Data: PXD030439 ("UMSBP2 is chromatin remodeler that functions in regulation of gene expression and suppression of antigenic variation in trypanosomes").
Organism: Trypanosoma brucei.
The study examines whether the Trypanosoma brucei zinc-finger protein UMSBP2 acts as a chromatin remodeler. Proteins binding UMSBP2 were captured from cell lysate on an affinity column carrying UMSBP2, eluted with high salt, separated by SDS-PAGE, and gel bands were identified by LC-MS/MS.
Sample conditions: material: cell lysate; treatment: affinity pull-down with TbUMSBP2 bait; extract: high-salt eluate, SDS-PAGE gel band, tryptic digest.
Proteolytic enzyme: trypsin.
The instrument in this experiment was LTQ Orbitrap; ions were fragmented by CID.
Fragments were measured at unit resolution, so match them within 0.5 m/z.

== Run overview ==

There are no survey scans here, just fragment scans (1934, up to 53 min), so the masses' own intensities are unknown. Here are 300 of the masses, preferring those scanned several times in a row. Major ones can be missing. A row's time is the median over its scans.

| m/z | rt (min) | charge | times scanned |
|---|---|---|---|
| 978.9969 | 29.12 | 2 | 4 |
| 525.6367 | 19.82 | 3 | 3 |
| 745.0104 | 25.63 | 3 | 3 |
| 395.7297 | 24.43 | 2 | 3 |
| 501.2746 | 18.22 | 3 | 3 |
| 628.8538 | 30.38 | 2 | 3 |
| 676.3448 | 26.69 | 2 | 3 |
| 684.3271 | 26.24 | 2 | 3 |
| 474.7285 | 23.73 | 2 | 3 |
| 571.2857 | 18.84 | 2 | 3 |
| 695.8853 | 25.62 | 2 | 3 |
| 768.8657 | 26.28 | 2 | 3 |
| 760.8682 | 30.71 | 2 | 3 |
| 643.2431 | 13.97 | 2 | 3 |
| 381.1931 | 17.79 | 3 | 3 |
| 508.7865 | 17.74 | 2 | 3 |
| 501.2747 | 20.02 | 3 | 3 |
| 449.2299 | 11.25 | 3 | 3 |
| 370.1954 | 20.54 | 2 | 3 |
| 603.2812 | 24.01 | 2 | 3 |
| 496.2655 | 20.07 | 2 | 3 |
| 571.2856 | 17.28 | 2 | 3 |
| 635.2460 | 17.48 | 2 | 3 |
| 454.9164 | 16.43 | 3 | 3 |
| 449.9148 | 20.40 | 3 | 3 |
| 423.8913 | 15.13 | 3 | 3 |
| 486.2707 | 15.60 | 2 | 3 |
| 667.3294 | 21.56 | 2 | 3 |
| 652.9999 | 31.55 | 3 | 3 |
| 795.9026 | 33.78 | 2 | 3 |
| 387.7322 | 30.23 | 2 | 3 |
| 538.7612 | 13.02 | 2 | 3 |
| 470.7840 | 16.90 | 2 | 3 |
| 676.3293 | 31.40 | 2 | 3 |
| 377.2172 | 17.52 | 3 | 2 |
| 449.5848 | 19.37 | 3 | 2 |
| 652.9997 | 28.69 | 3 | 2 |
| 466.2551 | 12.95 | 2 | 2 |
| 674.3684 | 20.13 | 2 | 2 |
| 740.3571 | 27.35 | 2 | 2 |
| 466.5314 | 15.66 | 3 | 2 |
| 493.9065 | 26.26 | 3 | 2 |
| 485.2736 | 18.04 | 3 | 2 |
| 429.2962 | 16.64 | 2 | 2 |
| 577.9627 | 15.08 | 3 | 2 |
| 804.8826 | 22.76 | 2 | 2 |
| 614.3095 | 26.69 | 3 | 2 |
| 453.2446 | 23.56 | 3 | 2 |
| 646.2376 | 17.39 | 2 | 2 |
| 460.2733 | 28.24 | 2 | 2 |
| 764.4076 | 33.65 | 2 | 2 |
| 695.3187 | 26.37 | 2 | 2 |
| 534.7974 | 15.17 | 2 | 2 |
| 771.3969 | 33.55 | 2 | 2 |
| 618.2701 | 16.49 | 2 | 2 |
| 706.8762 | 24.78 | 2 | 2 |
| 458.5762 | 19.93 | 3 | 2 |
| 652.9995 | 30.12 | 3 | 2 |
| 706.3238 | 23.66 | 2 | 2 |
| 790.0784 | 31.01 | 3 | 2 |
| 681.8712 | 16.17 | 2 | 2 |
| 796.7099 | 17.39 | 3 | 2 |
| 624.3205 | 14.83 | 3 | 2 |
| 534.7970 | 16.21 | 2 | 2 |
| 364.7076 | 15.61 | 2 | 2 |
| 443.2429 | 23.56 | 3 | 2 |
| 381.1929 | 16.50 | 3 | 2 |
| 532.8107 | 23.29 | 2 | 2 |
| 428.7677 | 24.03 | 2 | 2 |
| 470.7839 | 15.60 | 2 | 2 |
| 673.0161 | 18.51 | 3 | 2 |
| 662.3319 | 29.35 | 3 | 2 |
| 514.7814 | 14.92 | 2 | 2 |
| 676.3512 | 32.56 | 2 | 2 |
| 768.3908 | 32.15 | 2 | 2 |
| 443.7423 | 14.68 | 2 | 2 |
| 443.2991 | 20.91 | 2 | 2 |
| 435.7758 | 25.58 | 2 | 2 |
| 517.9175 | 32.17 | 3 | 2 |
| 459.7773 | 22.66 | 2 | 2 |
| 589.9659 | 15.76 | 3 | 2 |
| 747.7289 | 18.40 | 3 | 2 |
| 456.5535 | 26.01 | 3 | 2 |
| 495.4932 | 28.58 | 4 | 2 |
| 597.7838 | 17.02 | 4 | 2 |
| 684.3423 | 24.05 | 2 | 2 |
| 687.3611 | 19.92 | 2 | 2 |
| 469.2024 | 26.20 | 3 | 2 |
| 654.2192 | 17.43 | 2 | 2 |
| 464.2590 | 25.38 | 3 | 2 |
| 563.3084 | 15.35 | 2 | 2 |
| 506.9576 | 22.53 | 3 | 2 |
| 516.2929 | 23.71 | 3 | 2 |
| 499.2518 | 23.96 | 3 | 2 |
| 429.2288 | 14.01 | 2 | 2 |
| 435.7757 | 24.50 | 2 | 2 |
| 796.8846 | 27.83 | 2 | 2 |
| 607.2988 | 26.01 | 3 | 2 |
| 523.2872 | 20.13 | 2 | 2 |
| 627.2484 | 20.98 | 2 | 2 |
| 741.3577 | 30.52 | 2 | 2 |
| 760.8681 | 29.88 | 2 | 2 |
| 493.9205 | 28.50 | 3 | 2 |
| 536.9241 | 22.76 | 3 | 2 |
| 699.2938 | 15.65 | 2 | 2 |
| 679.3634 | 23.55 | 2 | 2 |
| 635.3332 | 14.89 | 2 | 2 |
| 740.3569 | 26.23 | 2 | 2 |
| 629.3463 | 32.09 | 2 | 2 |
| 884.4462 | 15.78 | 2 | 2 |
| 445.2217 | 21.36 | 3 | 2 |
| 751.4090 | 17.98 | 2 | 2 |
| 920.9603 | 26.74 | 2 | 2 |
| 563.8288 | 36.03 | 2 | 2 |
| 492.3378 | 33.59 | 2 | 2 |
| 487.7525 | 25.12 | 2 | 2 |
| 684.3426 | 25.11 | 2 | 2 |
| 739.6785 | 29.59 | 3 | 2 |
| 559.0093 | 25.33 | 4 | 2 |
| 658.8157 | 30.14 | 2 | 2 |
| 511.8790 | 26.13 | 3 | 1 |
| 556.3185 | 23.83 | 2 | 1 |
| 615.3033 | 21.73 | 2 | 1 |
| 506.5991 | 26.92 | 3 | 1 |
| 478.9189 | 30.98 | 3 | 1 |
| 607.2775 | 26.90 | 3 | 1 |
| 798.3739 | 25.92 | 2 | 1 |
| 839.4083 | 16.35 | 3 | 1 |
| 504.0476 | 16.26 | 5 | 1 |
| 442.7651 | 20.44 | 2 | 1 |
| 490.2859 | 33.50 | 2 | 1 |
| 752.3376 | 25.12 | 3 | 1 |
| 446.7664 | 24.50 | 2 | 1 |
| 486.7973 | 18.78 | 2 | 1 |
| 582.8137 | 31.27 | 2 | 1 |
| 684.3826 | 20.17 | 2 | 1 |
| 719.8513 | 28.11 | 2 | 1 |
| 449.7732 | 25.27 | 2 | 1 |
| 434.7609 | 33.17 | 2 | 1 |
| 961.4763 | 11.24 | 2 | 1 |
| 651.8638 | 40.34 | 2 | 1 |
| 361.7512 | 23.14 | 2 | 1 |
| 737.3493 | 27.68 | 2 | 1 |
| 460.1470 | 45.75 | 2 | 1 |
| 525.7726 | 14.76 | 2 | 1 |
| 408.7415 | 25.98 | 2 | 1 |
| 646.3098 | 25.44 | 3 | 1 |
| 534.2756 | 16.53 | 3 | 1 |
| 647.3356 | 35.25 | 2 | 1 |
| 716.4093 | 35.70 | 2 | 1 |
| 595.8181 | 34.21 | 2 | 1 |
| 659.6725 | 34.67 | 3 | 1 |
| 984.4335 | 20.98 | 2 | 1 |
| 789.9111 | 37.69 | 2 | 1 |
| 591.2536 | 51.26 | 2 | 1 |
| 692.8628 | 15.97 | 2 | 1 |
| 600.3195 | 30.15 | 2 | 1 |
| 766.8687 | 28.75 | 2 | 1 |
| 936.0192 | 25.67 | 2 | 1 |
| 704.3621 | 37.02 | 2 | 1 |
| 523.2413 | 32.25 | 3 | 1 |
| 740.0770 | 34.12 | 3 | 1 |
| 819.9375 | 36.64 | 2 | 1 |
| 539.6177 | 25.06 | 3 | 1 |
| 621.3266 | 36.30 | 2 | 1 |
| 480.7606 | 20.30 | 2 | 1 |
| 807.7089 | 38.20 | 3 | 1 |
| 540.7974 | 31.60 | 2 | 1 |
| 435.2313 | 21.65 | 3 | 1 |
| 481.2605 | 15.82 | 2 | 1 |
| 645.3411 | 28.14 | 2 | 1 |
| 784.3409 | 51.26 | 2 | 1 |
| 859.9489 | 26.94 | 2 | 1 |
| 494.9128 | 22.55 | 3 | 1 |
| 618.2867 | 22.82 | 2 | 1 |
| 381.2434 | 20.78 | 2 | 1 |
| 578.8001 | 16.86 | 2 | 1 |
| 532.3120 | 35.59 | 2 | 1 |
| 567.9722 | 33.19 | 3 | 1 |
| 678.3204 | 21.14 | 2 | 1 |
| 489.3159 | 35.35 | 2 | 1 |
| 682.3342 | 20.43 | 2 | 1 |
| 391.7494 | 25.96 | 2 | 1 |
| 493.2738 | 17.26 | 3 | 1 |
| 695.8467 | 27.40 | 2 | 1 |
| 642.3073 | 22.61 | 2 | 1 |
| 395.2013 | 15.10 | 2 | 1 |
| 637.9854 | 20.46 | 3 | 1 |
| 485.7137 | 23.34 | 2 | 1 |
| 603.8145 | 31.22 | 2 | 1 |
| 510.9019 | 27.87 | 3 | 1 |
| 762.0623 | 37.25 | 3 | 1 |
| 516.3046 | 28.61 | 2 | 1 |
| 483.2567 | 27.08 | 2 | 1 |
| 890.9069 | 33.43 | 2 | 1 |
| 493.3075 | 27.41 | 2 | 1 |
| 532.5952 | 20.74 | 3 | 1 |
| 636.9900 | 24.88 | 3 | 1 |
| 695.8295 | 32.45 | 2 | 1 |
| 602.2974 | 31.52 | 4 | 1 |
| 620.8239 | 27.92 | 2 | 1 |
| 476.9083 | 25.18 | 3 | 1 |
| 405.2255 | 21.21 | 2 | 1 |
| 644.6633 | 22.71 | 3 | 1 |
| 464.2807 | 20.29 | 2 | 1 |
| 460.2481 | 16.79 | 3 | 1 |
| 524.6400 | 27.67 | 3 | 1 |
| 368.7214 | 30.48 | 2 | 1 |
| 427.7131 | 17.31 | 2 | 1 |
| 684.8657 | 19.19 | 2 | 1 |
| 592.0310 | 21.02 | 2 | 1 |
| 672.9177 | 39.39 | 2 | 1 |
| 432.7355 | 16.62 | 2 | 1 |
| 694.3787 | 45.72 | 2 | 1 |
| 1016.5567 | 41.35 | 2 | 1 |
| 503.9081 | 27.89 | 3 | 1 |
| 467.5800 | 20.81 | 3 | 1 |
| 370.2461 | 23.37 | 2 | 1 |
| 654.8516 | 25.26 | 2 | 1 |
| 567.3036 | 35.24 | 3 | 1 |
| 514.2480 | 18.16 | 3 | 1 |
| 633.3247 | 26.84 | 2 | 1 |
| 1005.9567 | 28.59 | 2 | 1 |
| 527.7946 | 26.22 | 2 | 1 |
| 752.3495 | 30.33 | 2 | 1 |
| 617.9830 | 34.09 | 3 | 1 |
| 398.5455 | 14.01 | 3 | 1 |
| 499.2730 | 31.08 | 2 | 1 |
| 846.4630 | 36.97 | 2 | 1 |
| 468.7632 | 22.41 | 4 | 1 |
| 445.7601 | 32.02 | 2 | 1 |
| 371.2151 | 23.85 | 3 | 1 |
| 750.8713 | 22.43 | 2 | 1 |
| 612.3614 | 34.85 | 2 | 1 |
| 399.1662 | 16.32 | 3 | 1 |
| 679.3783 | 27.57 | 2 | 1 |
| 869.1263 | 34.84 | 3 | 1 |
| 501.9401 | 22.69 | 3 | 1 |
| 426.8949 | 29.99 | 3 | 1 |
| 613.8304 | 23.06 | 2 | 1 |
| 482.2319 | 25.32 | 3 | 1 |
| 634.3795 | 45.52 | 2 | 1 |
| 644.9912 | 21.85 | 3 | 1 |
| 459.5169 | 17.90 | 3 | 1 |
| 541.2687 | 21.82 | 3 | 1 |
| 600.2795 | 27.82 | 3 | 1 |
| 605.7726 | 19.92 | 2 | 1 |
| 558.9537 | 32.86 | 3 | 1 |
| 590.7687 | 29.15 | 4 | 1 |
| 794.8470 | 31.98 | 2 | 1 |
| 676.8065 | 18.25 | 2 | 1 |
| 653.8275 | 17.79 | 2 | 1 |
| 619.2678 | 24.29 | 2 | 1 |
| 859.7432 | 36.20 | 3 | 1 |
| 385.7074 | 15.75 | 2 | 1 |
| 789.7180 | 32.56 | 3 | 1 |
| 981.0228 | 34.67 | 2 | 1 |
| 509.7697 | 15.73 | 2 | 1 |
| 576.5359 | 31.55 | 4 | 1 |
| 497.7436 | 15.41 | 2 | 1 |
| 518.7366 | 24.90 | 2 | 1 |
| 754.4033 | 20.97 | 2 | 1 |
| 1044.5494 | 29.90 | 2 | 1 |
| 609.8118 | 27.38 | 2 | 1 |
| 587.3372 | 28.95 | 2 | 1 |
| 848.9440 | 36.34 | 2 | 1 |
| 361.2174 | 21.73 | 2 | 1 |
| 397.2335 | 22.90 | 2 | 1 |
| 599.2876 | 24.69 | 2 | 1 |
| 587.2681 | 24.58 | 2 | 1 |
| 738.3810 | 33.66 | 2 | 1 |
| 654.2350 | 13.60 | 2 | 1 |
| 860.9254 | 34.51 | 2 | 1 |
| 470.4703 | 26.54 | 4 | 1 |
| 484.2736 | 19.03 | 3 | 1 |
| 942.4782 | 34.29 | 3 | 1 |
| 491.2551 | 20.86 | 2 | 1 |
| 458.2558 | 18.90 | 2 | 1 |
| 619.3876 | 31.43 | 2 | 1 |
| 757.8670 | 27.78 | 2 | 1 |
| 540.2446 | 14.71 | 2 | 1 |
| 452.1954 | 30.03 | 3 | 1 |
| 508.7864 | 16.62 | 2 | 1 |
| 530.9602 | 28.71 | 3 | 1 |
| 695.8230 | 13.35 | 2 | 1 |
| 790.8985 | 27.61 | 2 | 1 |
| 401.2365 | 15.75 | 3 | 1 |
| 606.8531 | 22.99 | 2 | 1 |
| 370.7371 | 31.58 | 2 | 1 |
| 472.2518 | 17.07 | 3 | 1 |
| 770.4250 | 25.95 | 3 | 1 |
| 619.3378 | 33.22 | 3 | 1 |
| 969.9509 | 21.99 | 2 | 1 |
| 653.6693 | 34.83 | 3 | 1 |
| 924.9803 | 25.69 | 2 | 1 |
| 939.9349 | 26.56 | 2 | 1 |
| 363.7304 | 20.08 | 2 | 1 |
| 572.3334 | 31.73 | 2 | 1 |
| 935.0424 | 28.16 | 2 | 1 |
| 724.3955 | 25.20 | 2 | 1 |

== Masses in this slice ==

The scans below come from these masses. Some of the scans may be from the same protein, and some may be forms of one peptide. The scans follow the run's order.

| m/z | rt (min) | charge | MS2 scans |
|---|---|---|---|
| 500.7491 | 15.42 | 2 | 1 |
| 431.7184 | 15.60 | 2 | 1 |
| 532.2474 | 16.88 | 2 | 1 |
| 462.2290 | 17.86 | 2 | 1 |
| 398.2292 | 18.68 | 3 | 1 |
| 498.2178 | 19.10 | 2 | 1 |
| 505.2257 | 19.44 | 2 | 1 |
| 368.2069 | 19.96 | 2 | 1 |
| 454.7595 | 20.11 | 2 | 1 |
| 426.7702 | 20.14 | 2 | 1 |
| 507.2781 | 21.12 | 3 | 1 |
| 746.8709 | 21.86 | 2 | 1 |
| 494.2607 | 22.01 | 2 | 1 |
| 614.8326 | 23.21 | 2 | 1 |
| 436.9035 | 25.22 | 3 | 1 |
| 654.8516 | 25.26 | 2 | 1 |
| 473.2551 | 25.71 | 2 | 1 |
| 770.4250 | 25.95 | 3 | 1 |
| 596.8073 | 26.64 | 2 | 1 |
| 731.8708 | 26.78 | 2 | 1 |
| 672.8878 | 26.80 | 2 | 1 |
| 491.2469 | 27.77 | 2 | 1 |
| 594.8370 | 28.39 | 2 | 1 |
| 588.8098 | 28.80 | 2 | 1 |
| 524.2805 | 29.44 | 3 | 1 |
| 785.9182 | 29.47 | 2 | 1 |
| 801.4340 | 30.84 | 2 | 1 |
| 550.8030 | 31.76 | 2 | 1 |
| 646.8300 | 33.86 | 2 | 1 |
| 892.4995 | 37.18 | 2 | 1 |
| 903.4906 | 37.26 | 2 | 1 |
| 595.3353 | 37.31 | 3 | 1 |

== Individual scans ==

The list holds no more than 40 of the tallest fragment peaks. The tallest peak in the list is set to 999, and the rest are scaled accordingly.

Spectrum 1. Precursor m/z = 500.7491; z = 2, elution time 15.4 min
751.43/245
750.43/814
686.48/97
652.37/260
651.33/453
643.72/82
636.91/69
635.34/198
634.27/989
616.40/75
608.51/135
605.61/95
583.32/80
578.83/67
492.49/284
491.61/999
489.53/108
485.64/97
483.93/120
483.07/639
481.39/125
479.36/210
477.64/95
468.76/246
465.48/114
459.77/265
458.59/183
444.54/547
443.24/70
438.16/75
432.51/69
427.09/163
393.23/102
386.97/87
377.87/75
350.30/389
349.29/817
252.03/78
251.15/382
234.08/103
Identified fragments: 393.23 -> y3 +AM[Oxidation]R, 651.33 -> y5 +EE, 750.43 -> y6 +V, 444.54 -> y7^2+ +H, 251.15 -> b2 +LH, 479.36 -> b4 +VE, 608.51 -> b5 +E, 491.61 -> parent-H2O^2+, 751.43 -> y6 M+1
Possible peptides:
#1 LHVEEAM[Oxidation]R [0.99]

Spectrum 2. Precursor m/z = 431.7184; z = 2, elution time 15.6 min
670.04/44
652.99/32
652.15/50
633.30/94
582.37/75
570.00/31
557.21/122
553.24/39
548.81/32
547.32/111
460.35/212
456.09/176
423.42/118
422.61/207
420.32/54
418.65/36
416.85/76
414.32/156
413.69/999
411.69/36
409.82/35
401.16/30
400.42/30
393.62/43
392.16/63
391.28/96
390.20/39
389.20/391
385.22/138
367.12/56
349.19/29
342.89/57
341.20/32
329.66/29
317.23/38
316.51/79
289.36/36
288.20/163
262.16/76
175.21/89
Identified fragments: 175.21 -> y1 +R, 288.20 -> y2 +L, 389.20 -> y3 +T, 460.35 -> y4 +A, 547.32 -> y5 +S, 385.22 -> b4-H2O, 557.21 -> b6-H2O, 422.61 -> parent-H2O^2+, 390.20 -> y3 M+1
Possible peptides:
#1 EDASATLR [0.99]

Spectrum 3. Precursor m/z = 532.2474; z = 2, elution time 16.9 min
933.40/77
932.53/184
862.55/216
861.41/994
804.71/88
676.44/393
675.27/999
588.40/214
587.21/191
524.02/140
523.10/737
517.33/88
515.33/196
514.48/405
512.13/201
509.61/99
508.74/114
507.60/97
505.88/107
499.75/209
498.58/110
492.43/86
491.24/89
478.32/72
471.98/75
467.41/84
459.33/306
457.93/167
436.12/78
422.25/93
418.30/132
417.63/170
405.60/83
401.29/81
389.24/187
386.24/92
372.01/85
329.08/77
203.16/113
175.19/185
Identified fragments: 459.33 -> y4, 588.40 -> y5 +E, 675.27 -> y6 +S, 861.41 -> y8 +GE, 932.53 -> y9 +A, 203.16 -> b2 +MA, 389.24 -> b4 +GE, 587.21 -> b6-H2O, 175.19 -> y1 or a2, 523.10 -> parent-H2O^2+, 676.44 -> y6 M+1, 862.55 -> y8 M+1, 933.40 -> y9 M+1
Possible peptides:
#1 MAGESEGNLR [0.99]

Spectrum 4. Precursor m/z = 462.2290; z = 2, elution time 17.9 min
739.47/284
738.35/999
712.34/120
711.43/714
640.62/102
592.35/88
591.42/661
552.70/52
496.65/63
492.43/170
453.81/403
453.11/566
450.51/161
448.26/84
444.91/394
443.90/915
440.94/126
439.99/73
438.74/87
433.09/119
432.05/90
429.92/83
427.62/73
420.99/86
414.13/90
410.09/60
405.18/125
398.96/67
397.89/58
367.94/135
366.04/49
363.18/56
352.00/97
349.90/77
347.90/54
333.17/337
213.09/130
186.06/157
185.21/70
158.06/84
Identified fragments: 363.18 -> y3 +SEK, 492.43 -> y4 +E, 591.42 -> y5 +V, 738.35 -> y6 +F, 405.18 -> y7^2+ +A, 186.06 -> b2 +NA, 333.17 -> b3 +F, 432.05 -> b4 +V, 414.13 -> b4-H2O, 158.06 -> a2, 453.11 -> parent-H2O^2+, 592.35 -> y5 M+1, 739.47 -> y6 M+1
Possible peptides:
#1 NAFVESEK [0.99]

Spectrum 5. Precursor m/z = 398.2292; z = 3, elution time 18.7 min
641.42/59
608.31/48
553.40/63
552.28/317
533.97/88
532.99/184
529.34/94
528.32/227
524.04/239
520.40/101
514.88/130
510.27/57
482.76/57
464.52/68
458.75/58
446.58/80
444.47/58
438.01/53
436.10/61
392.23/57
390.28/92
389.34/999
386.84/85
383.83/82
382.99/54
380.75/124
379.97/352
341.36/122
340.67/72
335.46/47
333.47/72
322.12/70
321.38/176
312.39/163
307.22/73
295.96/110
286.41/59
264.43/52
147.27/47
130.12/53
Identified fragments: 147.27 -> y1 +K, 389.34 -> y3 +LE, 552.28 -> y4 +Y, 333.47 -> y5^2+ +L, 532.99 -> y8^2+ +RDK, 528.32 -> b5, 641.42 -> b6 +L, 321.38 -> b6^2+, 130.12 -> y1-NH3, 510.27 -> b5-H2O, 312.39 -> b6-H2O^2+, 514.88 -> b9-H2O^2+, 524.04 -> b9^2+ or y8-H2O^2+, 390.28 -> y3 M+1, 529.34 -> b5 M+1, 553.40 -> y4 M+1
Possible peptides:
#1 AGRDKLYLEK [0.99]

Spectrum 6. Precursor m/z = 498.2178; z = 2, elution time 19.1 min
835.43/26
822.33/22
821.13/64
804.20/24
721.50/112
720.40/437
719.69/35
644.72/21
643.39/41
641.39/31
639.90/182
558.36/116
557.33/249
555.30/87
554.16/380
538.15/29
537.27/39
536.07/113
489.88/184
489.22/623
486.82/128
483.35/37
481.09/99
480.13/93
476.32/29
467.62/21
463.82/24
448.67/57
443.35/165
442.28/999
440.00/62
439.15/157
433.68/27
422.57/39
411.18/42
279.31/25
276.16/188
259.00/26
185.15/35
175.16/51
Identified fragments: 175.16 -> y1 +R, 442.28 -> y4 +PAV, 557.33 -> y5 +D, 279.31 -> y5^2+, 720.40 -> y6 +Y, 835.43 -> y7 +D, 276.16 -> b2 +C[Carbamidomethyl]D, 439.15 -> b3 +Y, 554.16 -> b4 +D, 536.07 -> b4-H2O, 411.18 -> a3, 489.22 -> parent-H2O^2+, 440.00 -> b3 M+1, 443.35 -> y4 M+1, 555.30 -> b4 M+1, 558.36 -> y5 M+1, 721.50 -> y6 M+1
Possible peptides:
#1 C[Carbamidomethyl]DYDPAVR [0.99]

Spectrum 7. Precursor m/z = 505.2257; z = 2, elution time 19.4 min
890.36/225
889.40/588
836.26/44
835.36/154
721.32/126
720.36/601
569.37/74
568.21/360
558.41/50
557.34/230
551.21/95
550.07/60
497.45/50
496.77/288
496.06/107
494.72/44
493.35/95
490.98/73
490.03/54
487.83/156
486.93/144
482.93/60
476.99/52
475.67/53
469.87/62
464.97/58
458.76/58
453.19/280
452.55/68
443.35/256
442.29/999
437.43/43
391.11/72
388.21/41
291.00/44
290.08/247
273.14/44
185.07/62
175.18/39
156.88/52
Compared with scan 6, this peptide measures about 14.02 Da heavier. The peaks in common include that scan's y1, y4, y5 and y6. Moved by the same mass: scan 6's b2 to 290.08, b3 to 453.19, b4 to 568.21.
Identified fragments: 175.18 -> y1 +R, 442.29 -> y4 +PAV, 557.34 -> y5 +D, 720.36 -> y6 +Y, 290.08 -> b2 +C[Propionamide]D, 453.19 -> b3 +Y, 568.21 -> b4 +D, 551.21 -> b4-NH3, 835.36 -> b7 or y7, 496.06 -> parent-H2O^2+, 443.35 -> y4 M+1, 558.41 -> y5 M+1, 569.37 -> b4 M+1, 721.32 -> y6 M+1
Possible peptides:
#1 C[Propionamide]DYDPAVR [0.75]
#2 something unlisted [0.25]

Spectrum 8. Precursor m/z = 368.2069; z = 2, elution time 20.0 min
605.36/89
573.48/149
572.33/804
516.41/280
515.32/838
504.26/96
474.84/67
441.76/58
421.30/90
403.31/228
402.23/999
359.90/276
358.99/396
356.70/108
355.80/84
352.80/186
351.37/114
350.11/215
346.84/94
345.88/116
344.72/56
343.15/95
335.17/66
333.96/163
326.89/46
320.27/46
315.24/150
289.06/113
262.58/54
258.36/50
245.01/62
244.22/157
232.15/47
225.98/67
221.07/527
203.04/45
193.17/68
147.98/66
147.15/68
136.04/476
Identified fragments: 147.15 -> y1 +K, 244.22 -> y2 +P, 315.24 -> y3 +A, 402.23 -> y4 +S, 515.32 -> y5 +I, 258.36 -> y5^2+, 572.33 -> y6 +G, 221.07 -> b2 +YG, 421.30 -> b4 +IS, 203.04 -> b2-H2O, 193.17 -> a2, 358.99 -> parent-H2O^2+, 403.31 -> y4 M+1, 516.41 -> y5 M+1, 573.48 -> y6 M+1
Possible peptides:
#1 YGISAPK [0.99]

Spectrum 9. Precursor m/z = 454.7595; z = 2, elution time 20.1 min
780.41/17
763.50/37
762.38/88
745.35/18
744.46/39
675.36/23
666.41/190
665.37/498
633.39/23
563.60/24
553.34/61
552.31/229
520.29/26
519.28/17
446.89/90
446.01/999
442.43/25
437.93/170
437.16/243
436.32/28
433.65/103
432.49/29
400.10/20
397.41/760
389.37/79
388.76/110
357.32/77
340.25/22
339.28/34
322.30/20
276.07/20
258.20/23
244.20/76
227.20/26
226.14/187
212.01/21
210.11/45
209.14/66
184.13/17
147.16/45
Against scan 5, this peptide measures about 284.16 Da lighter. Recurring here: that scan's y1, y3 and y4. Shifted by that mass: scan 5's b5 to 244.20 (b2 here), b6 to 357.32 (b3 here).
Identified fragments: 147.16 -> y1 +K, 276.07 -> y2 +E, 389.37 -> y3 +L, 552.31 -> y4 +Y, 665.37 -> y5 +L, 397.41 -> y6^2+ +K, 244.20 -> b2 +DK, 357.32 -> b3 +L, 520.29 -> b4 +Y, 633.39 -> b5 +L, 762.38 -> b6 +E, 258.20 -> y2-H2O, 226.14 -> b2-H2O, 339.28 -> b3-H2O, 744.46 -> b6-H2O, 446.01 -> parent-H2O^2+, 553.34 -> y4 M+1, 666.41 -> y5 M+1, 763.50 -> b6 M+1
Possible peptides:
#1 DKLYLEK [0.99]

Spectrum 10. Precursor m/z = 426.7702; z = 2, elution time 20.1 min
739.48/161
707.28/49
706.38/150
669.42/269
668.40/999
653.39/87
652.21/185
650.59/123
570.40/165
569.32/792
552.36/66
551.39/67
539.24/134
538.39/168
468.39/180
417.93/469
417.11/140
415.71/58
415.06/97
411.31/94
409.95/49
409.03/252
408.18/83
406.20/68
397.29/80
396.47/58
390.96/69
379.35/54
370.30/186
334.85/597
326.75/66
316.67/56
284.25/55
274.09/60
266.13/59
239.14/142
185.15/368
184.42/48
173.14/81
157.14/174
Identified fragments: 397.29 -> y3 +LHK, 468.39 -> y4 +A, 569.32 -> y5 +T, 668.40 -> y6 +V, 334.85 -> y6^2+, 739.48 -> y7 +A, 370.30 -> y7^2+, 185.15 -> b2 +LA, 706.38 -> b7, 379.35 -> y3-H2O, 157.14 -> a2, 417.93 -> parent-H2O^2+, 570.40 -> y5 M+1, 669.42 -> y6 M+1, 707.28 -> b7 M+1
Possible peptides:
#1 LAVTALHK [0.99]

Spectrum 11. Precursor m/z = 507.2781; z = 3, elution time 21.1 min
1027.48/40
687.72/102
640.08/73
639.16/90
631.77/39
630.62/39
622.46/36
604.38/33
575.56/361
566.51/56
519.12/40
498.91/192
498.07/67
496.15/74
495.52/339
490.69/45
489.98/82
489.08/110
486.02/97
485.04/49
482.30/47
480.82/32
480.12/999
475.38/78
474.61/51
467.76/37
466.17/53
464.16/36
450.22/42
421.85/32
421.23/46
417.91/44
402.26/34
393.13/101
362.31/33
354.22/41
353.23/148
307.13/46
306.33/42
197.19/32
Identified fragments: 362.31 -> y3 +SKK, 475.38 -> y4 +L, 604.38 -> y5 +E, 519.12 -> y8^2+ +RM[Oxidation]E, 575.56 -> y9^2+ +L, 639.16 -> y10^2+ +Q, 687.72 -> b11^2+, 353.23 -> b3-H2O, 466.17 -> b4-H2O, 622.46 -> b5-H2O, 1027.48 -> b8-H2O
Possible peptides:
#1 ELQLRM[Oxidation]EELSKK [0.98]

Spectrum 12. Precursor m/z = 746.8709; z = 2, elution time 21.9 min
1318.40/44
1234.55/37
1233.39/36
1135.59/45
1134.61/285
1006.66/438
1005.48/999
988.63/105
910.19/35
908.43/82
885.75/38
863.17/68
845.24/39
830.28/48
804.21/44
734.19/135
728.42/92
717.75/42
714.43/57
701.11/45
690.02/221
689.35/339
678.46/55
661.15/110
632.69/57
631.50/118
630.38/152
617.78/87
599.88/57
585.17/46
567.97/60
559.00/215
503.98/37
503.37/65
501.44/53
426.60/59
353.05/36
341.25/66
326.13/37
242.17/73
Identified fragments: 501.44 -> y4, 630.38 -> y5 +E, 908.43 -> y7 +YD, 1005.48 -> y8 +P, 503.37 -> y8^2+, 1134.61 -> y9 +E, 567.97 -> y9^2+, 617.78 -> y10^2+ +V, 661.15 -> y11^2+ +S, 689.35 -> y12^2+ +G, 585.17 -> b6, 863.17 -> b8 +YD, 728.42 -> y6-NH3, 559.00 -> y9-H2O^2+, 242.17 -> b3-H2O, 341.25 -> b4-H2O, 845.24 -> b8-H2O, 1006.66 -> y8 M+1, 1135.59 -> y9 M+1
Possible peptides:
#1 DGSVEPYDEKVVR [0.99]

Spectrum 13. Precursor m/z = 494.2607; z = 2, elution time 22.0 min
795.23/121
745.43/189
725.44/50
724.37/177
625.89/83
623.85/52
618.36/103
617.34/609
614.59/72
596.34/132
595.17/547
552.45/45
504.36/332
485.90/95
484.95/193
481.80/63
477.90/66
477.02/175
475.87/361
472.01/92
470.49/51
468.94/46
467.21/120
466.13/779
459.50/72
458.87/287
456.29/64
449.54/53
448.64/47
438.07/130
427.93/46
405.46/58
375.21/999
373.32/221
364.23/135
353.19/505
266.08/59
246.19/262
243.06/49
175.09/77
Identified fragments: 175.09 -> y1 +R, 246.19 -> y2 +A, 375.21 -> y3 +E, 504.36 -> y4 +E, 617.34 -> y5 +L, 745.43 -> y6 +Q, 373.32 -> y6^2+, 243.06 -> b2 +EI, 364.23 -> y6-H2O^2+, 353.19 -> b3-H2O, 724.37 -> b6-H2O, 456.29 -> a4, 618.36 -> y5 M+1
Possible peptides:
#1 EIQLEEAR [0.99]

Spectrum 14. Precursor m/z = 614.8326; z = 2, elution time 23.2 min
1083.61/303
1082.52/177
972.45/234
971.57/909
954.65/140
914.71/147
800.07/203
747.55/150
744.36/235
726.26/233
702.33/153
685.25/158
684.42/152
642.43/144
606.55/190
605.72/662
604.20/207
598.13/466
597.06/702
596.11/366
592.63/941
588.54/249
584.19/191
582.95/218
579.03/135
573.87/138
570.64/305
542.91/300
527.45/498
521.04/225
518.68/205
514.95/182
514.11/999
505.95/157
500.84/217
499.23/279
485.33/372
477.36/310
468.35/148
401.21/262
Identified fragments: 527.45 -> y5, 642.43 -> y6 +D, 914.71 -> y9 +GNT, 971.57 -> y10 +G, 542.91 -> y11^2+ +I, 702.33 -> b8, 1082.52 -> b12, 468.35 -> b6-H2O, 684.42 -> b8-H2O, 685.25 -> b8-NH3, 605.72 -> parent-H2O^2+, 972.45 -> y10 M+1
Possible peptides:
#1 SGIGGNTDPALVK [0.99]

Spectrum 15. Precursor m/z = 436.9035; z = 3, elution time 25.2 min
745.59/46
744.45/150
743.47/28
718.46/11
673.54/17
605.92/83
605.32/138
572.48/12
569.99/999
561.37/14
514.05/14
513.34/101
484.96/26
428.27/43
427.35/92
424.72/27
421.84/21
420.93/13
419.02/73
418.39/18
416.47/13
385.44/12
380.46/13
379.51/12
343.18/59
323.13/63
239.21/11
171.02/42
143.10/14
Identified fragments: 484.96 -> y8^2+, 513.34 -> y9^2+ +G, 569.99 -> y10^2+ +L, 605.32 -> y11^2+ +A, 171.02 -> b2 +VA, 323.13 -> b4-H2O
Possible peptides:
#1 VALGIHGEDLER [0.99]

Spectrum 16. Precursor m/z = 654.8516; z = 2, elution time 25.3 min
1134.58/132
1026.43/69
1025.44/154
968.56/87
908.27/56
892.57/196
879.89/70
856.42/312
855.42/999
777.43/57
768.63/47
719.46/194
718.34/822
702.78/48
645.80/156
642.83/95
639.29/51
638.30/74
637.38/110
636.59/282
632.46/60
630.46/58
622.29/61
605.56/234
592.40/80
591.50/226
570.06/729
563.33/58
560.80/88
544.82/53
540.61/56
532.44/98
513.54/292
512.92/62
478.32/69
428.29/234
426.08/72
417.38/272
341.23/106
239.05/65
Same neutral mass as scan 15, in a different charge state and at about the same time. Recurring here: scan 15's y9^2+, y10^2+ and y11^2+.
Identified fragments: 417.38 -> y3 +LER, 532.44 -> y4 +D, 718.34 -> y6 +GE, 855.42 -> y7 +H, 428.29 -> y7^2+, 968.56 -> y8 +I, 1025.44 -> y9 +G, 513.54 -> y9^2+, 570.06 -> y10^2+ +L, 605.56 -> y11^2+ +A, 341.23 -> b4, 591.50 -> b6 +IH, 777.43 -> b8 +GE, 892.57 -> b9 +D, 1134.58 -> b11 +LE, 560.80 -> y10-H2O^2+, 630.46 -> b7-H2O, 563.33 -> a6, 645.80 -> parent-H2O^2+, 592.40 -> b6 M+1, 719.46 -> y6 M+1, 856.42 -> y7 M+1, 1026.43 -> y9 M+1
Possible peptides:
#1 VALGIHGEDLER [0.99]

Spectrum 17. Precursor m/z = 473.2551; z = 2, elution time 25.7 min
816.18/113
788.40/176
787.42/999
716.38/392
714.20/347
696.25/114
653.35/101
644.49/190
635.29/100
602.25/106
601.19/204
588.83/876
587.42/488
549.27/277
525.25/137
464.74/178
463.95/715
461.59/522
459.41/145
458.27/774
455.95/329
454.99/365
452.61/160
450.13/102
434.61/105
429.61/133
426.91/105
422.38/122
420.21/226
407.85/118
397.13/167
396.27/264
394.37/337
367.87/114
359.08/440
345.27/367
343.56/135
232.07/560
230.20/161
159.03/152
Identified fragments: 232.07 -> y2 +GR, 345.27 -> y3 +L, 458.27 -> y4 +L, 587.42 -> y5 +E, 716.38 -> y6 +E, 787.42 -> y7 +A, 394.37 -> y7^2+, 429.61 -> y8^2+ +A, 159.03 -> b2 +SA, 359.08 -> b4 +AE, 601.19 -> b6 +EL, 714.20 -> b7 +L, 696.25 -> b7-H2O, 463.95 -> parent-H2O^2+, 459.41 -> y4 M+1, 602.25 -> b6 M+1, 788.40 -> y7 M+1
Possible peptides:
#1 SAAEELLGR [0.99]

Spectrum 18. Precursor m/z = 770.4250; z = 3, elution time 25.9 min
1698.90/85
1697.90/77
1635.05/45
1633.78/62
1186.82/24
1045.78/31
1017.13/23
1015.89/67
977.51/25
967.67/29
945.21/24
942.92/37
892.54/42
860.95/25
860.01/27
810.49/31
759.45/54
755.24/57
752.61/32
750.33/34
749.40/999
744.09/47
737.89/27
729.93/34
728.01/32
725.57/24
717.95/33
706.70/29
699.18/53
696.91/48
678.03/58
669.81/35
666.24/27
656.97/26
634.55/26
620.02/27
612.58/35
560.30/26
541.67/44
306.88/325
Identified fragments: 612.58 -> y5, 306.88 -> y5^2+, 696.91 -> y12^2+, 1697.90 -> b16, 1698.90 -> b16 M+1
Possible peptides:
#1 SQVIVM[Oxidation]AATNRPNAIDPALRR [0.60]
#2 something unlisted [0.40]

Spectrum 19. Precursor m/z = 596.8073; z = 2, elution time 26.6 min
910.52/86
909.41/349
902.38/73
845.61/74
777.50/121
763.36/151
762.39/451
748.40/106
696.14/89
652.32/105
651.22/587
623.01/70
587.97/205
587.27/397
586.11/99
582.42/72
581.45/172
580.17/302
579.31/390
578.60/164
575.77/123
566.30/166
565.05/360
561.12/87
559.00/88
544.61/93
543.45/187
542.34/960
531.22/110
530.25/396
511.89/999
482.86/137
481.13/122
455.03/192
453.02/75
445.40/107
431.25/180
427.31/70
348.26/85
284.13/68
Identified fragments: 348.26 -> y4, 445.40 -> y5 +P, 542.34 -> y6 +P, 762.39 -> y8 +YG, 909.41 -> y9 +M[Oxidation], 511.89 -> y10^2+ +L, 284.13 -> b3 +GIL, 431.25 -> b4 +M[Oxidation], 651.22 -> b6 +YG, 748.40 -> b7 +P, 845.61 -> b8 +P, 902.38 -> b9 +G, 427.31 -> y5-H2O, 566.30 -> a5, 587.97 -> parent-H2O^2+, 543.45 -> y6 M+1, 652.32 -> b6 M+1, 763.36 -> y8 M+1, 910.52 -> y9 M+1
Possible peptides:
#1 GILM[Oxidation]YGPPGSGK [0.99]

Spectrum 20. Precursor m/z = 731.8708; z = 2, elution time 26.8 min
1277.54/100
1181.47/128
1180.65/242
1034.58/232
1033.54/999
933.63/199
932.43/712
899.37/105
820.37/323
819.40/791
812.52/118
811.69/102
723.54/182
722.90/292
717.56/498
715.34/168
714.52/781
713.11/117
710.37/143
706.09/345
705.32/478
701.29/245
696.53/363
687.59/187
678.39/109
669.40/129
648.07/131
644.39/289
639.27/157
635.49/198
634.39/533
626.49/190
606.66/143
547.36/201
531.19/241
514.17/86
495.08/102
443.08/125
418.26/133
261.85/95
Identified fragments: 418.26 -> y4, 547.36 -> y5 +E, 634.39 -> y6 +S, 705.32 -> y7 +A, 819.40 -> y8 +N, 932.43 -> y9 +L, 1033.54 -> y10 +T, 1180.65 -> y11 +F, 648.07 -> y12^2+ +N, 696.53 -> y13^2+ +P, 531.19 -> b5, 644.39 -> b6 +L, 1277.54 -> y12-NH3, 514.17 -> b5-NH3, 899.37 -> b9-NH3, 722.90 -> parent-H2O^2+, 635.49 -> y6 M+1, 820.37 -> y8 M+1, 1034.58 -> y10 M+1, 1181.47 -> y11 M+1
Possible peptides:
#1 APNFTLNASETAAR [0.99]

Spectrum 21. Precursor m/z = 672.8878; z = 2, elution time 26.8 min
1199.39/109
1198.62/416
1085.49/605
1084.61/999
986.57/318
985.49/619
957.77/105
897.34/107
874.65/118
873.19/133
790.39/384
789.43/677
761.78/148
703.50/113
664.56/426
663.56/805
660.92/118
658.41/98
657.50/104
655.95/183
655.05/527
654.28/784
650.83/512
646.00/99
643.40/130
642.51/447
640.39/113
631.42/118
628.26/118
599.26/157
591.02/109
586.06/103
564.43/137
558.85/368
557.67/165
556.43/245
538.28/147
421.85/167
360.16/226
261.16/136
Identified fragments: 261.16 -> y2 +NK, 360.16 -> y3 +V, 556.43 -> y5 +PV, 703.50 -> y6 +F, 789.43 -> b7, 985.49 -> b9 +PV, 1084.61 -> b10 +V, 1198.62 -> b11 +N, 538.28 -> y5-H2O, 586.06 -> y11-H2O^2+, 663.56 -> parent-H2O^2+, 790.39 -> b7 M+1, 986.57 -> b9 M+1, 1085.49 -> b10 M+1
Possible peptides:
#1 RVLSGEFPVVNK [0.90]

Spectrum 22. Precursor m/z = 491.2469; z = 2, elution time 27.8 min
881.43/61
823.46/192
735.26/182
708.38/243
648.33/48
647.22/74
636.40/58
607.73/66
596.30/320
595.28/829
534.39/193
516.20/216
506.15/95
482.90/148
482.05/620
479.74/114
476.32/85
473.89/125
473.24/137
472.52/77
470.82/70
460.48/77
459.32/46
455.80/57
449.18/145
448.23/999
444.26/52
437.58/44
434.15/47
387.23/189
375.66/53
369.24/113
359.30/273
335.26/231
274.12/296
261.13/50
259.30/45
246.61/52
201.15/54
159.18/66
Identified fragments: 335.26 -> y2 +C[Carbamidomethyl]R, 448.23 -> y3 +I, 595.28 -> y4 +F, 708.38 -> y5 +L, 823.46 -> y6 +D, 159.18 -> b2 +TG, 274.12 -> b3 +D, 387.23 -> b4 +L, 534.39 -> b5 +F, 647.22 -> b6 +I, 369.24 -> b4-H2O, 516.20 -> b5-H2O, 482.05 -> parent-H2O^2+, 449.18 -> y3 M+1, 596.30 -> y4 M+1
Possible peptides:
#1 TGDLFIC[Carbamidomethyl]R [0.99]

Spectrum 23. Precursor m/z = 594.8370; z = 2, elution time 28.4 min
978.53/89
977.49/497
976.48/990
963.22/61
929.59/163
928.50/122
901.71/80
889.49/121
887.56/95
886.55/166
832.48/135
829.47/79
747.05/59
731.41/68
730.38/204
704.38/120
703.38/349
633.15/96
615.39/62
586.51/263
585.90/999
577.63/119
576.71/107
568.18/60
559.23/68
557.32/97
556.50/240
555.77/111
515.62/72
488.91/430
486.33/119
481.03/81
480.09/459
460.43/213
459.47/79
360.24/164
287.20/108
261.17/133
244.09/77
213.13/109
Against scan 21, the neutral mass is about 156.10 Da lighter. The peaks in common include that scan's y2, y3, y5 and y6. Shifted by that mass: that scan's b9 to 829.47 (b8 here), b10 to 928.50 (b9 here).
Identified fragments: 261.17 -> y2 +NK, 360.24 -> y3 +V, 459.47 -> y4 +V, 556.50 -> y5 +P, 703.38 -> y6 +F, 832.48 -> y7 +E, 889.49 -> y8 +G, 976.48 -> y9 +S, 488.91 -> y9^2+, 213.13 -> b2 +VL, 486.33 -> b5 +SGE, 730.38 -> b7 +FP, 829.47 -> b8 +V, 928.50 -> b9 +V, 244.09 -> y2-NH3, 615.39 -> b6-H2O, 585.90 -> parent-H2O^2+, 557.32 -> y5 M+1, 704.38 -> y6 M+1, 731.41 -> b7 M+1, 977.49 -> y9 M+1
Possible peptides:
#1 VLSGEFPVVNK [0.99]

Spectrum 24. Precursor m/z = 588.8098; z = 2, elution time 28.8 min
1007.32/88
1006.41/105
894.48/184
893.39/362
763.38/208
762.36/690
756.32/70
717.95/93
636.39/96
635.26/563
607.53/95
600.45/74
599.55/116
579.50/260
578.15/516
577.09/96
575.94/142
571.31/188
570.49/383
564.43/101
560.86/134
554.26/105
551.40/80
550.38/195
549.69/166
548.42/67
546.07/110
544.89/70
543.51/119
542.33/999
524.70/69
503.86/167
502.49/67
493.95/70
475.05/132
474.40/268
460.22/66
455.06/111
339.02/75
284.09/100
Relative to scan 19, this peptide measures about 16.00 Da lighter. Recurring here: scan 19's b3, y6 and y8. Moved by the same mass, divided by the ion's charge: that scan's b6 to 635.26, y9 to 893.39, y10^2+ to 503.86.
Identified fragments: 542.33 -> y6, 762.36 -> y8 +YG, 893.39 -> y9 +M, 1006.41 -> y10 +L, 503.86 -> y10^2+, 284.09 -> b3 +GIL, 578.15 -> b5 +MY, 635.26 -> b6 +G, 550.38 -> a5, 543.51 -> y6 M+1, 636.39 -> b6 M+1, 763.38 -> y8 M+1, 894.48 -> y9 M+1
Possible peptides:
#1 GILMYGPPGSGK [0.90]

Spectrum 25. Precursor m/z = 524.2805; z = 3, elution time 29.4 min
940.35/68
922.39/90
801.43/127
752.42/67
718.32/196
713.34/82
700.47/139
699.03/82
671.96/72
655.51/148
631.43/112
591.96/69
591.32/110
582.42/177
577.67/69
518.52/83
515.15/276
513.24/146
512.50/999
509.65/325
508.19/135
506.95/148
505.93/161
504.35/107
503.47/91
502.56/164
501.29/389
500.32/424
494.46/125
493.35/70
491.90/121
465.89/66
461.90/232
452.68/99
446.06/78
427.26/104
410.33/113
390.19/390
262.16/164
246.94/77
Identified fragments: 262.16 -> y2 +SR, 390.19 -> y3 +Q, 631.43 -> y5 +LQ, 718.32 -> y6 +S, 410.33 -> y7^2+ +T, 446.06 -> y8^2+ +A, 752.42 -> b6, 427.26 -> b7^2+ +T, 940.35 -> b8 +S, 591.32 -> b10^2+ +LQ, 655.51 -> b11^2+ +Q, 699.03 -> b12^2+ +S, 500.32 -> y4-H2O, 922.39 -> b8-H2O, 461.90 -> b8-H2O^2+, 582.42 -> b10-H2O^2+
Possible peptides:
#1 KYELFATSLQQSR [0.99]

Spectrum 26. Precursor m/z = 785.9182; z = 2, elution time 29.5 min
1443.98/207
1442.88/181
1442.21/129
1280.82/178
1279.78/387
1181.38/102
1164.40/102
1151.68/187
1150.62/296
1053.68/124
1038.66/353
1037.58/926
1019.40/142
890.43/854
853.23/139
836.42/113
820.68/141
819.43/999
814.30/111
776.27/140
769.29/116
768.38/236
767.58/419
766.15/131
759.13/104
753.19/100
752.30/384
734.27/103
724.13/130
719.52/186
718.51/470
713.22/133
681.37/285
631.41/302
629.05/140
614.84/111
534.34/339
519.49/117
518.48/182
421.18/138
The same neutral mass as scan 25, at another charge and at about the same time. The peaks in common include that scan's b6, y5 and y6.
Identified fragments: 518.48 -> y4, 631.41 -> y5 +L, 718.51 -> y6 +S, 819.43 -> y7 +T, 890.43 -> y8 +A, 1037.58 -> y9 +F, 1150.62 -> y10 +L, 1279.78 -> y11 +E, 1442.88 -> y12 +Y, 421.18 -> b3 +KYE, 534.34 -> b4 +L, 681.37 -> b5 +F, 752.30 -> b6 +A, 853.23 -> b7 +T, 1053.68 -> b9 +SL, 734.27 -> b6-H2O, 836.42 -> b7-NH3, 719.52 -> y6 M+1, 753.19 -> b6 M+1, 1038.66 -> y9 M+1, 1151.68 -> y10 M+1, 1280.82 -> y11 M+1
Possible peptides:
#1 KYELFATSLQQSR [0.99]

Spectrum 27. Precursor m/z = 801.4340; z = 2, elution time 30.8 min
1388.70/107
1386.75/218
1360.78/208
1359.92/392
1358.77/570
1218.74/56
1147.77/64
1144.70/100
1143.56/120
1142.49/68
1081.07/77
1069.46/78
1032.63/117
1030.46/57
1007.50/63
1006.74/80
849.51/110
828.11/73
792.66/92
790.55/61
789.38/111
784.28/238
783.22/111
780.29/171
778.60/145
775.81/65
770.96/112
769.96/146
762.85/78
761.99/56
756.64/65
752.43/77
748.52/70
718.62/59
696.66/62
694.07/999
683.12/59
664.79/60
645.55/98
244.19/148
Identified fragments: 244.19 -> y2 +PK, 1032.63 -> y9, 1147.77 -> y10 +D, 1218.74 -> y11 +A, 645.55 -> y12^2+ +A, 1386.75 -> y13 +P, 694.07 -> y13^2+, 1358.77 -> b13, 792.66 -> parent-H2O^2+, 1359.92 -> b13 M+1
Possible peptides:
#1 SQPAADAIKFTLDPK [0.90]

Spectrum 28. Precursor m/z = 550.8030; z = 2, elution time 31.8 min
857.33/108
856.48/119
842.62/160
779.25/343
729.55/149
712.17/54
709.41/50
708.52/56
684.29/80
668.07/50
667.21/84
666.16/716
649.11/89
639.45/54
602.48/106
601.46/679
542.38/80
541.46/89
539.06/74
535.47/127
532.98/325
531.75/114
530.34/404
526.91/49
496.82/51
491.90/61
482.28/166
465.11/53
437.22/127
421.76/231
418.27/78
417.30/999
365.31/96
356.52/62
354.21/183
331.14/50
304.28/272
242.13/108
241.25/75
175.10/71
Identified fragments: 175.10 -> y1 +R, 304.28 -> y2 +E, 417.30 -> y3 +L, 530.34 -> y4 +L, 601.46 -> y5 +A, 729.55 -> y6 +Q, 365.31 -> y6^2+, 842.62 -> y7 +L, 421.76 -> y7^2+, 684.29 -> b6, 241.25 -> b2-H2O, 242.13 -> b2-NH3, 354.21 -> b3-H2O, 482.28 -> b4-H2O, 418.27 -> y3 M+1, 602.48 -> y5 M+1
Possible peptides:
#1 EELQALLER [0.99]

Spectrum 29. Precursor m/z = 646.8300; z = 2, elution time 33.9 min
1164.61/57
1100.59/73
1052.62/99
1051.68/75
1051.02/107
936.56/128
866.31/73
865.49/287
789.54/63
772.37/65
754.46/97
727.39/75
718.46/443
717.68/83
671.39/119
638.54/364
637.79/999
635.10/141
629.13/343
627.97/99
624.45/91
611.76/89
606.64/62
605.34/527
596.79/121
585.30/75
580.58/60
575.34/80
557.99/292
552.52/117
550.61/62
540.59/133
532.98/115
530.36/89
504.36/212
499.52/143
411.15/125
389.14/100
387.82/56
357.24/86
Identified fragments: 389.14 -> y3 +VDR, 504.36 -> y4 +D, 605.34 -> y5 +T, 718.46 -> y6 +L, 865.49 -> y7 +F, 936.56 -> y8 +A, 1051.68 -> y9 +D, 1164.61 -> y10 +L, 357.24 -> b3 +QLD, 575.34 -> b5 +AF, 789.54 -> b7 +LT, 411.15 -> b4-NH3, 671.39 -> b6-NH3, 772.37 -> b7-NH3, 1100.59 -> b10-H2O, 637.79 -> parent-H2O^2+, 866.31 -> y7 M+1
Possible peptides:
#1 QLDAFLTDVDR [0.99]

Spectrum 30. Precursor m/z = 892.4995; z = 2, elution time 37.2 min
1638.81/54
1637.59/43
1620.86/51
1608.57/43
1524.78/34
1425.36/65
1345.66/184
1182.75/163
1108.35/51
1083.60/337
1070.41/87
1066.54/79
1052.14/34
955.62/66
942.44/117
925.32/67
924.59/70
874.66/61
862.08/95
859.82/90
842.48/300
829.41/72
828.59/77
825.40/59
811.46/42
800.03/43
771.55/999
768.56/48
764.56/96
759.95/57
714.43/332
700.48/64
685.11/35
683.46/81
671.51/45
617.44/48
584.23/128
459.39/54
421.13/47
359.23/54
Identified fragments: 359.23 -> y3 +VLK, 617.44 -> y5 +EE, 714.43 -> y6 +P, 842.48 -> y7 +Q, 955.62 -> y8 +L, 1083.60 -> y9 +Q, 1182.75 -> y10 +V, 1345.66 -> y11 +Y, 771.55 -> y13^2+ +PV, 942.44 -> b8, 1070.41 -> b9 +Q, 825.40 -> y7-NH3, 1066.54 -> y9-NH3, 421.13 -> b4-H2O, 584.23 -> b5-H2O, 683.46 -> b6-H2O, 811.46 -> b7-H2O, 924.59 -> b8-H2O, 925.32 -> b8-NH3, 1620.86 -> b14-NH3
Possible peptides:
#1 EIPVYVQLQPEEVLK [0.99]

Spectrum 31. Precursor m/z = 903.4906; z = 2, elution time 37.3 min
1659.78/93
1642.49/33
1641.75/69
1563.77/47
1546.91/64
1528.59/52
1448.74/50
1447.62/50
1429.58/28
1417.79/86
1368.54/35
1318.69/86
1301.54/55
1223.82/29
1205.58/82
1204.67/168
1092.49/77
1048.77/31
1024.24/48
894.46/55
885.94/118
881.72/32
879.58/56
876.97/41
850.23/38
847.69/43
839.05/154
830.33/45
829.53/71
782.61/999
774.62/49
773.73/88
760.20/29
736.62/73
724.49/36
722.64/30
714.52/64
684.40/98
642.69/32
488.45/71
Against scan 30, this peptide measures about 21.98 Da heavier. Moved by the same mass, divided by the ion's charge: scan 30's y6 to 736.62, y10 to 1204.67, y13^2+ to 782.61.
Identified fragments: 488.45 -> y4, 736.62 -> y6 +PE[Cation:Na], 1204.67 -> y10, 1563.77 -> y13 +PVY, 782.61 -> y13^2+, 839.05 -> y14^2+ +I, 829.53 -> b7, 1318.69 -> b11, 1447.62 -> b12 +E, 1659.78 -> b14 +VL, 773.73 -> y13-H2O^2+, 1301.54 -> b11-NH3, 684.40 -> y11^2+ or b6-NH3, 894.46 -> parent-H2O^2+, 1205.58 -> y10 M+1
Possible peptides:
#1 EIPVYVQLQPEEVLK and a sodium ion in place of a proton (+21.982 Da), position not fixed by the fragments [0.90]

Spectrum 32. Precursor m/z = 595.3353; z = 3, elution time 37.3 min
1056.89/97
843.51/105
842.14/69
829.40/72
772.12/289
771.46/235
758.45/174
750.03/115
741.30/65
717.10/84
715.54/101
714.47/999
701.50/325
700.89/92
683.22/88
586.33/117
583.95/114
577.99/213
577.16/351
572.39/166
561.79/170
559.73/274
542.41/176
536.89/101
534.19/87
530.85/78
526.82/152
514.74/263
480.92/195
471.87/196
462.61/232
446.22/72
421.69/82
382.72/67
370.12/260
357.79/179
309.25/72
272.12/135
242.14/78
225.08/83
Compared with scan 31, this peptide measures about 21.98 Da lighter. Recurring here: scan 31's b7. Shifted by that mass, divided by the ion's charge: scan 31's y6 to 714.47, y13^2+ to 771.46.
Identified fragments: 309.25 -> y5^2+, 714.47 -> y6 +P, 357.79 -> y6^2+, 421.69 -> y7^2+ +Q, 542.41 -> y9^2+ +QL, 771.46 -> y13^2+, 701.50 -> b6, 829.40 -> b7 +Q, 471.87 -> b8^2+ +L, 242.14 -> y2-H2O, 225.08 -> b2-H2O, 526.82 -> b9-H2O^2+, 715.54 -> y6 M+1
Possible peptides:
#1 EIPVYVQLQPEEVLK [0.90]

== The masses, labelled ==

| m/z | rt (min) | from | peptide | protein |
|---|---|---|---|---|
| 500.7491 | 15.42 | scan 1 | LHVEEAM[Oxidation]R | Valosin-containing protein homolog (Q38B27) |
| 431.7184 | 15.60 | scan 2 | EDASATLR | Flagellar attachment zone protein 1 conserved domain-containing protein (Q38FS0) |
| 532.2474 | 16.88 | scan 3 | MAGESEGNLR | Valosin-containing protein homolog (Q38B27) |
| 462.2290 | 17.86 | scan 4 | NAFVESEK | Valosin-containing protein homolog (Q38B27) |
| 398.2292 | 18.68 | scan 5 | AGRDKLYLEK | Flagellar attachment zone protein 1 conserved domain-containing protein (Q38FS0) |
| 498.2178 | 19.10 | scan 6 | C[Carbamidomethyl]DYDPAVR | Flagellar attachment zone protein 1 conserved domain-containing protein (Q38FS0) |
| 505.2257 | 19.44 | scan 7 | C[Propionamide]DYDPAVR (uncertain) | Flagellar attachment zone protein 1 conserved domain-containing protein (Q38FS0), if the peptide is right |
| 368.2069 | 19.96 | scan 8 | YGISAPK | Valosin-containing protein homolog (Q38B27) |
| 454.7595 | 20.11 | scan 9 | DKLYLEK | Flagellar attachment zone protein 1 conserved domain-containing protein (Q38FS0) |
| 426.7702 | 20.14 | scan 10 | LAVTALHK | RNR1 |
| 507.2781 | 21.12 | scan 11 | ELQLRM[Oxidation]EELSKK | Flagellar attachment zone protein 1 conserved domain-containing protein (Q38FS0) |
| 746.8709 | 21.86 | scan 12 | DGSVEPYDEKVVR | RNR1 |
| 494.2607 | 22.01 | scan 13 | EIQLEEAR | Valosin-containing protein homolog (Q38B27) |
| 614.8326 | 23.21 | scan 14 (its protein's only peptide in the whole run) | SGIGGNTDPALVK | Tb05.28F8.460 (rests on one peptide) |
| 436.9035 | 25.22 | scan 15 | VALGIHGEDLER | RNR1 |
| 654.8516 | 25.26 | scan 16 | VALGIHGEDLER | RNR1 |
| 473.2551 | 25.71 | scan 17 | SAAEELLGR | Heat shock protein, putative (Q388X2) |
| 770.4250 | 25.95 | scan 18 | SQVIVM[Oxidation]AATNRPNAIDPALRR (uncertain) | Valosin-containing protein homolog (Q38B27), if the peptide is right |
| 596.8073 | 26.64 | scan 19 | GILM[Oxidation]YGPPGSGK | Valosin-containing protein homolog (Q38B27) |
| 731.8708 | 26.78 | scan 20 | APNFTLNASETAAR | Heat shock protein, putative (Q388X2) |
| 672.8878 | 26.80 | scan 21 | RVLSGEFPVVNK | RNR1 |
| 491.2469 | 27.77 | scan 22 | TGDLFIC[Carbamidomethyl]R | Valosin-containing protein homolog (Q38B27) |
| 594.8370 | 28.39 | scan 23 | VLSGEFPVVNK | RNR1 |
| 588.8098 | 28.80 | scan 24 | GILMYGPPGSGK | Valosin-containing protein homolog (Q38B27) |
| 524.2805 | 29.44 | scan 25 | KYELFATSLQQSR | Valosin-containing protein homolog (Q38B27) |
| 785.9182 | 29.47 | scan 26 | KYELFATSLQQSR | Valosin-containing protein homolog (Q38B27) |
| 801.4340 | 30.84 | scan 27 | SQPAADAIKFTLDPK | RNR1 |
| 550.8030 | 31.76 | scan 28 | EELQALLER | Flagellar attachment zone protein 1 conserved domain-containing protein (Q38FS0) |
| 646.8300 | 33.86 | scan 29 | QLDAFLTDVDR | Flagellar attachment zone protein 1 conserved domain-containing protein (Q38FS0) |
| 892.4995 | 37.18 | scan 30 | EIPVYVQLQPEEVLK | Flagellar attachment zone protein 1 conserved domain-containing protein (Q38FS0) |
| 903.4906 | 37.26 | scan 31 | EIPVYVQLQPEEVLK and a sodium ion in place of a proton (+21.982 Da), position not fixed by the fragments | Flagellar attachment zone protein 1 conserved domain-containing protein (Q38FS0) |
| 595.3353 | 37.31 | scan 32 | EIPVYVQLQPEEVLK | Flagellar attachment zone protein 1 conserved domain-containing protein (Q38FS0) |

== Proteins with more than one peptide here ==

- Scans 1, 3, 4, 8, 13, 19, 22, 24, 25 and 26: 8 peptides of Valosin-containing protein homolog (Tb10.70.1190, Q38B27). These scans cover residues 138-145, 229-240, 267-284, 495-501, 693-700, 720-727 and 740-752 of its 780 residues. Scan 18 may belong here too.
- Scans 2, 5, 6, 9, 11, 28, 29, 30, 31 and 32: 8 peptides of Flagellar attachment zone protein 1 conserved domain-containing protein (Tb09.160.1160, Q38FS0). These scans cover residues 356-370, 403-414, 427-437, 452-461, 501-508, 539-547 and 627-634 of its 757 residues. Scan 7 may belong here too.
- Scans 10, 12, 15, 16, 21, 23 and 27: 6 peptides of Ribonucleoside-diphosphate reductase large subunit (RNR1, O15909). These scans cover residues 12-24, 86-93, 184-195, 650-661 and 763-777 of its 838 residues.
- Scans 17 and 20: 2 peptides of Heat shock protein, putative (Tb10.389.0880, Q388X2). These scans cover residues 358-380 of its 811 residues.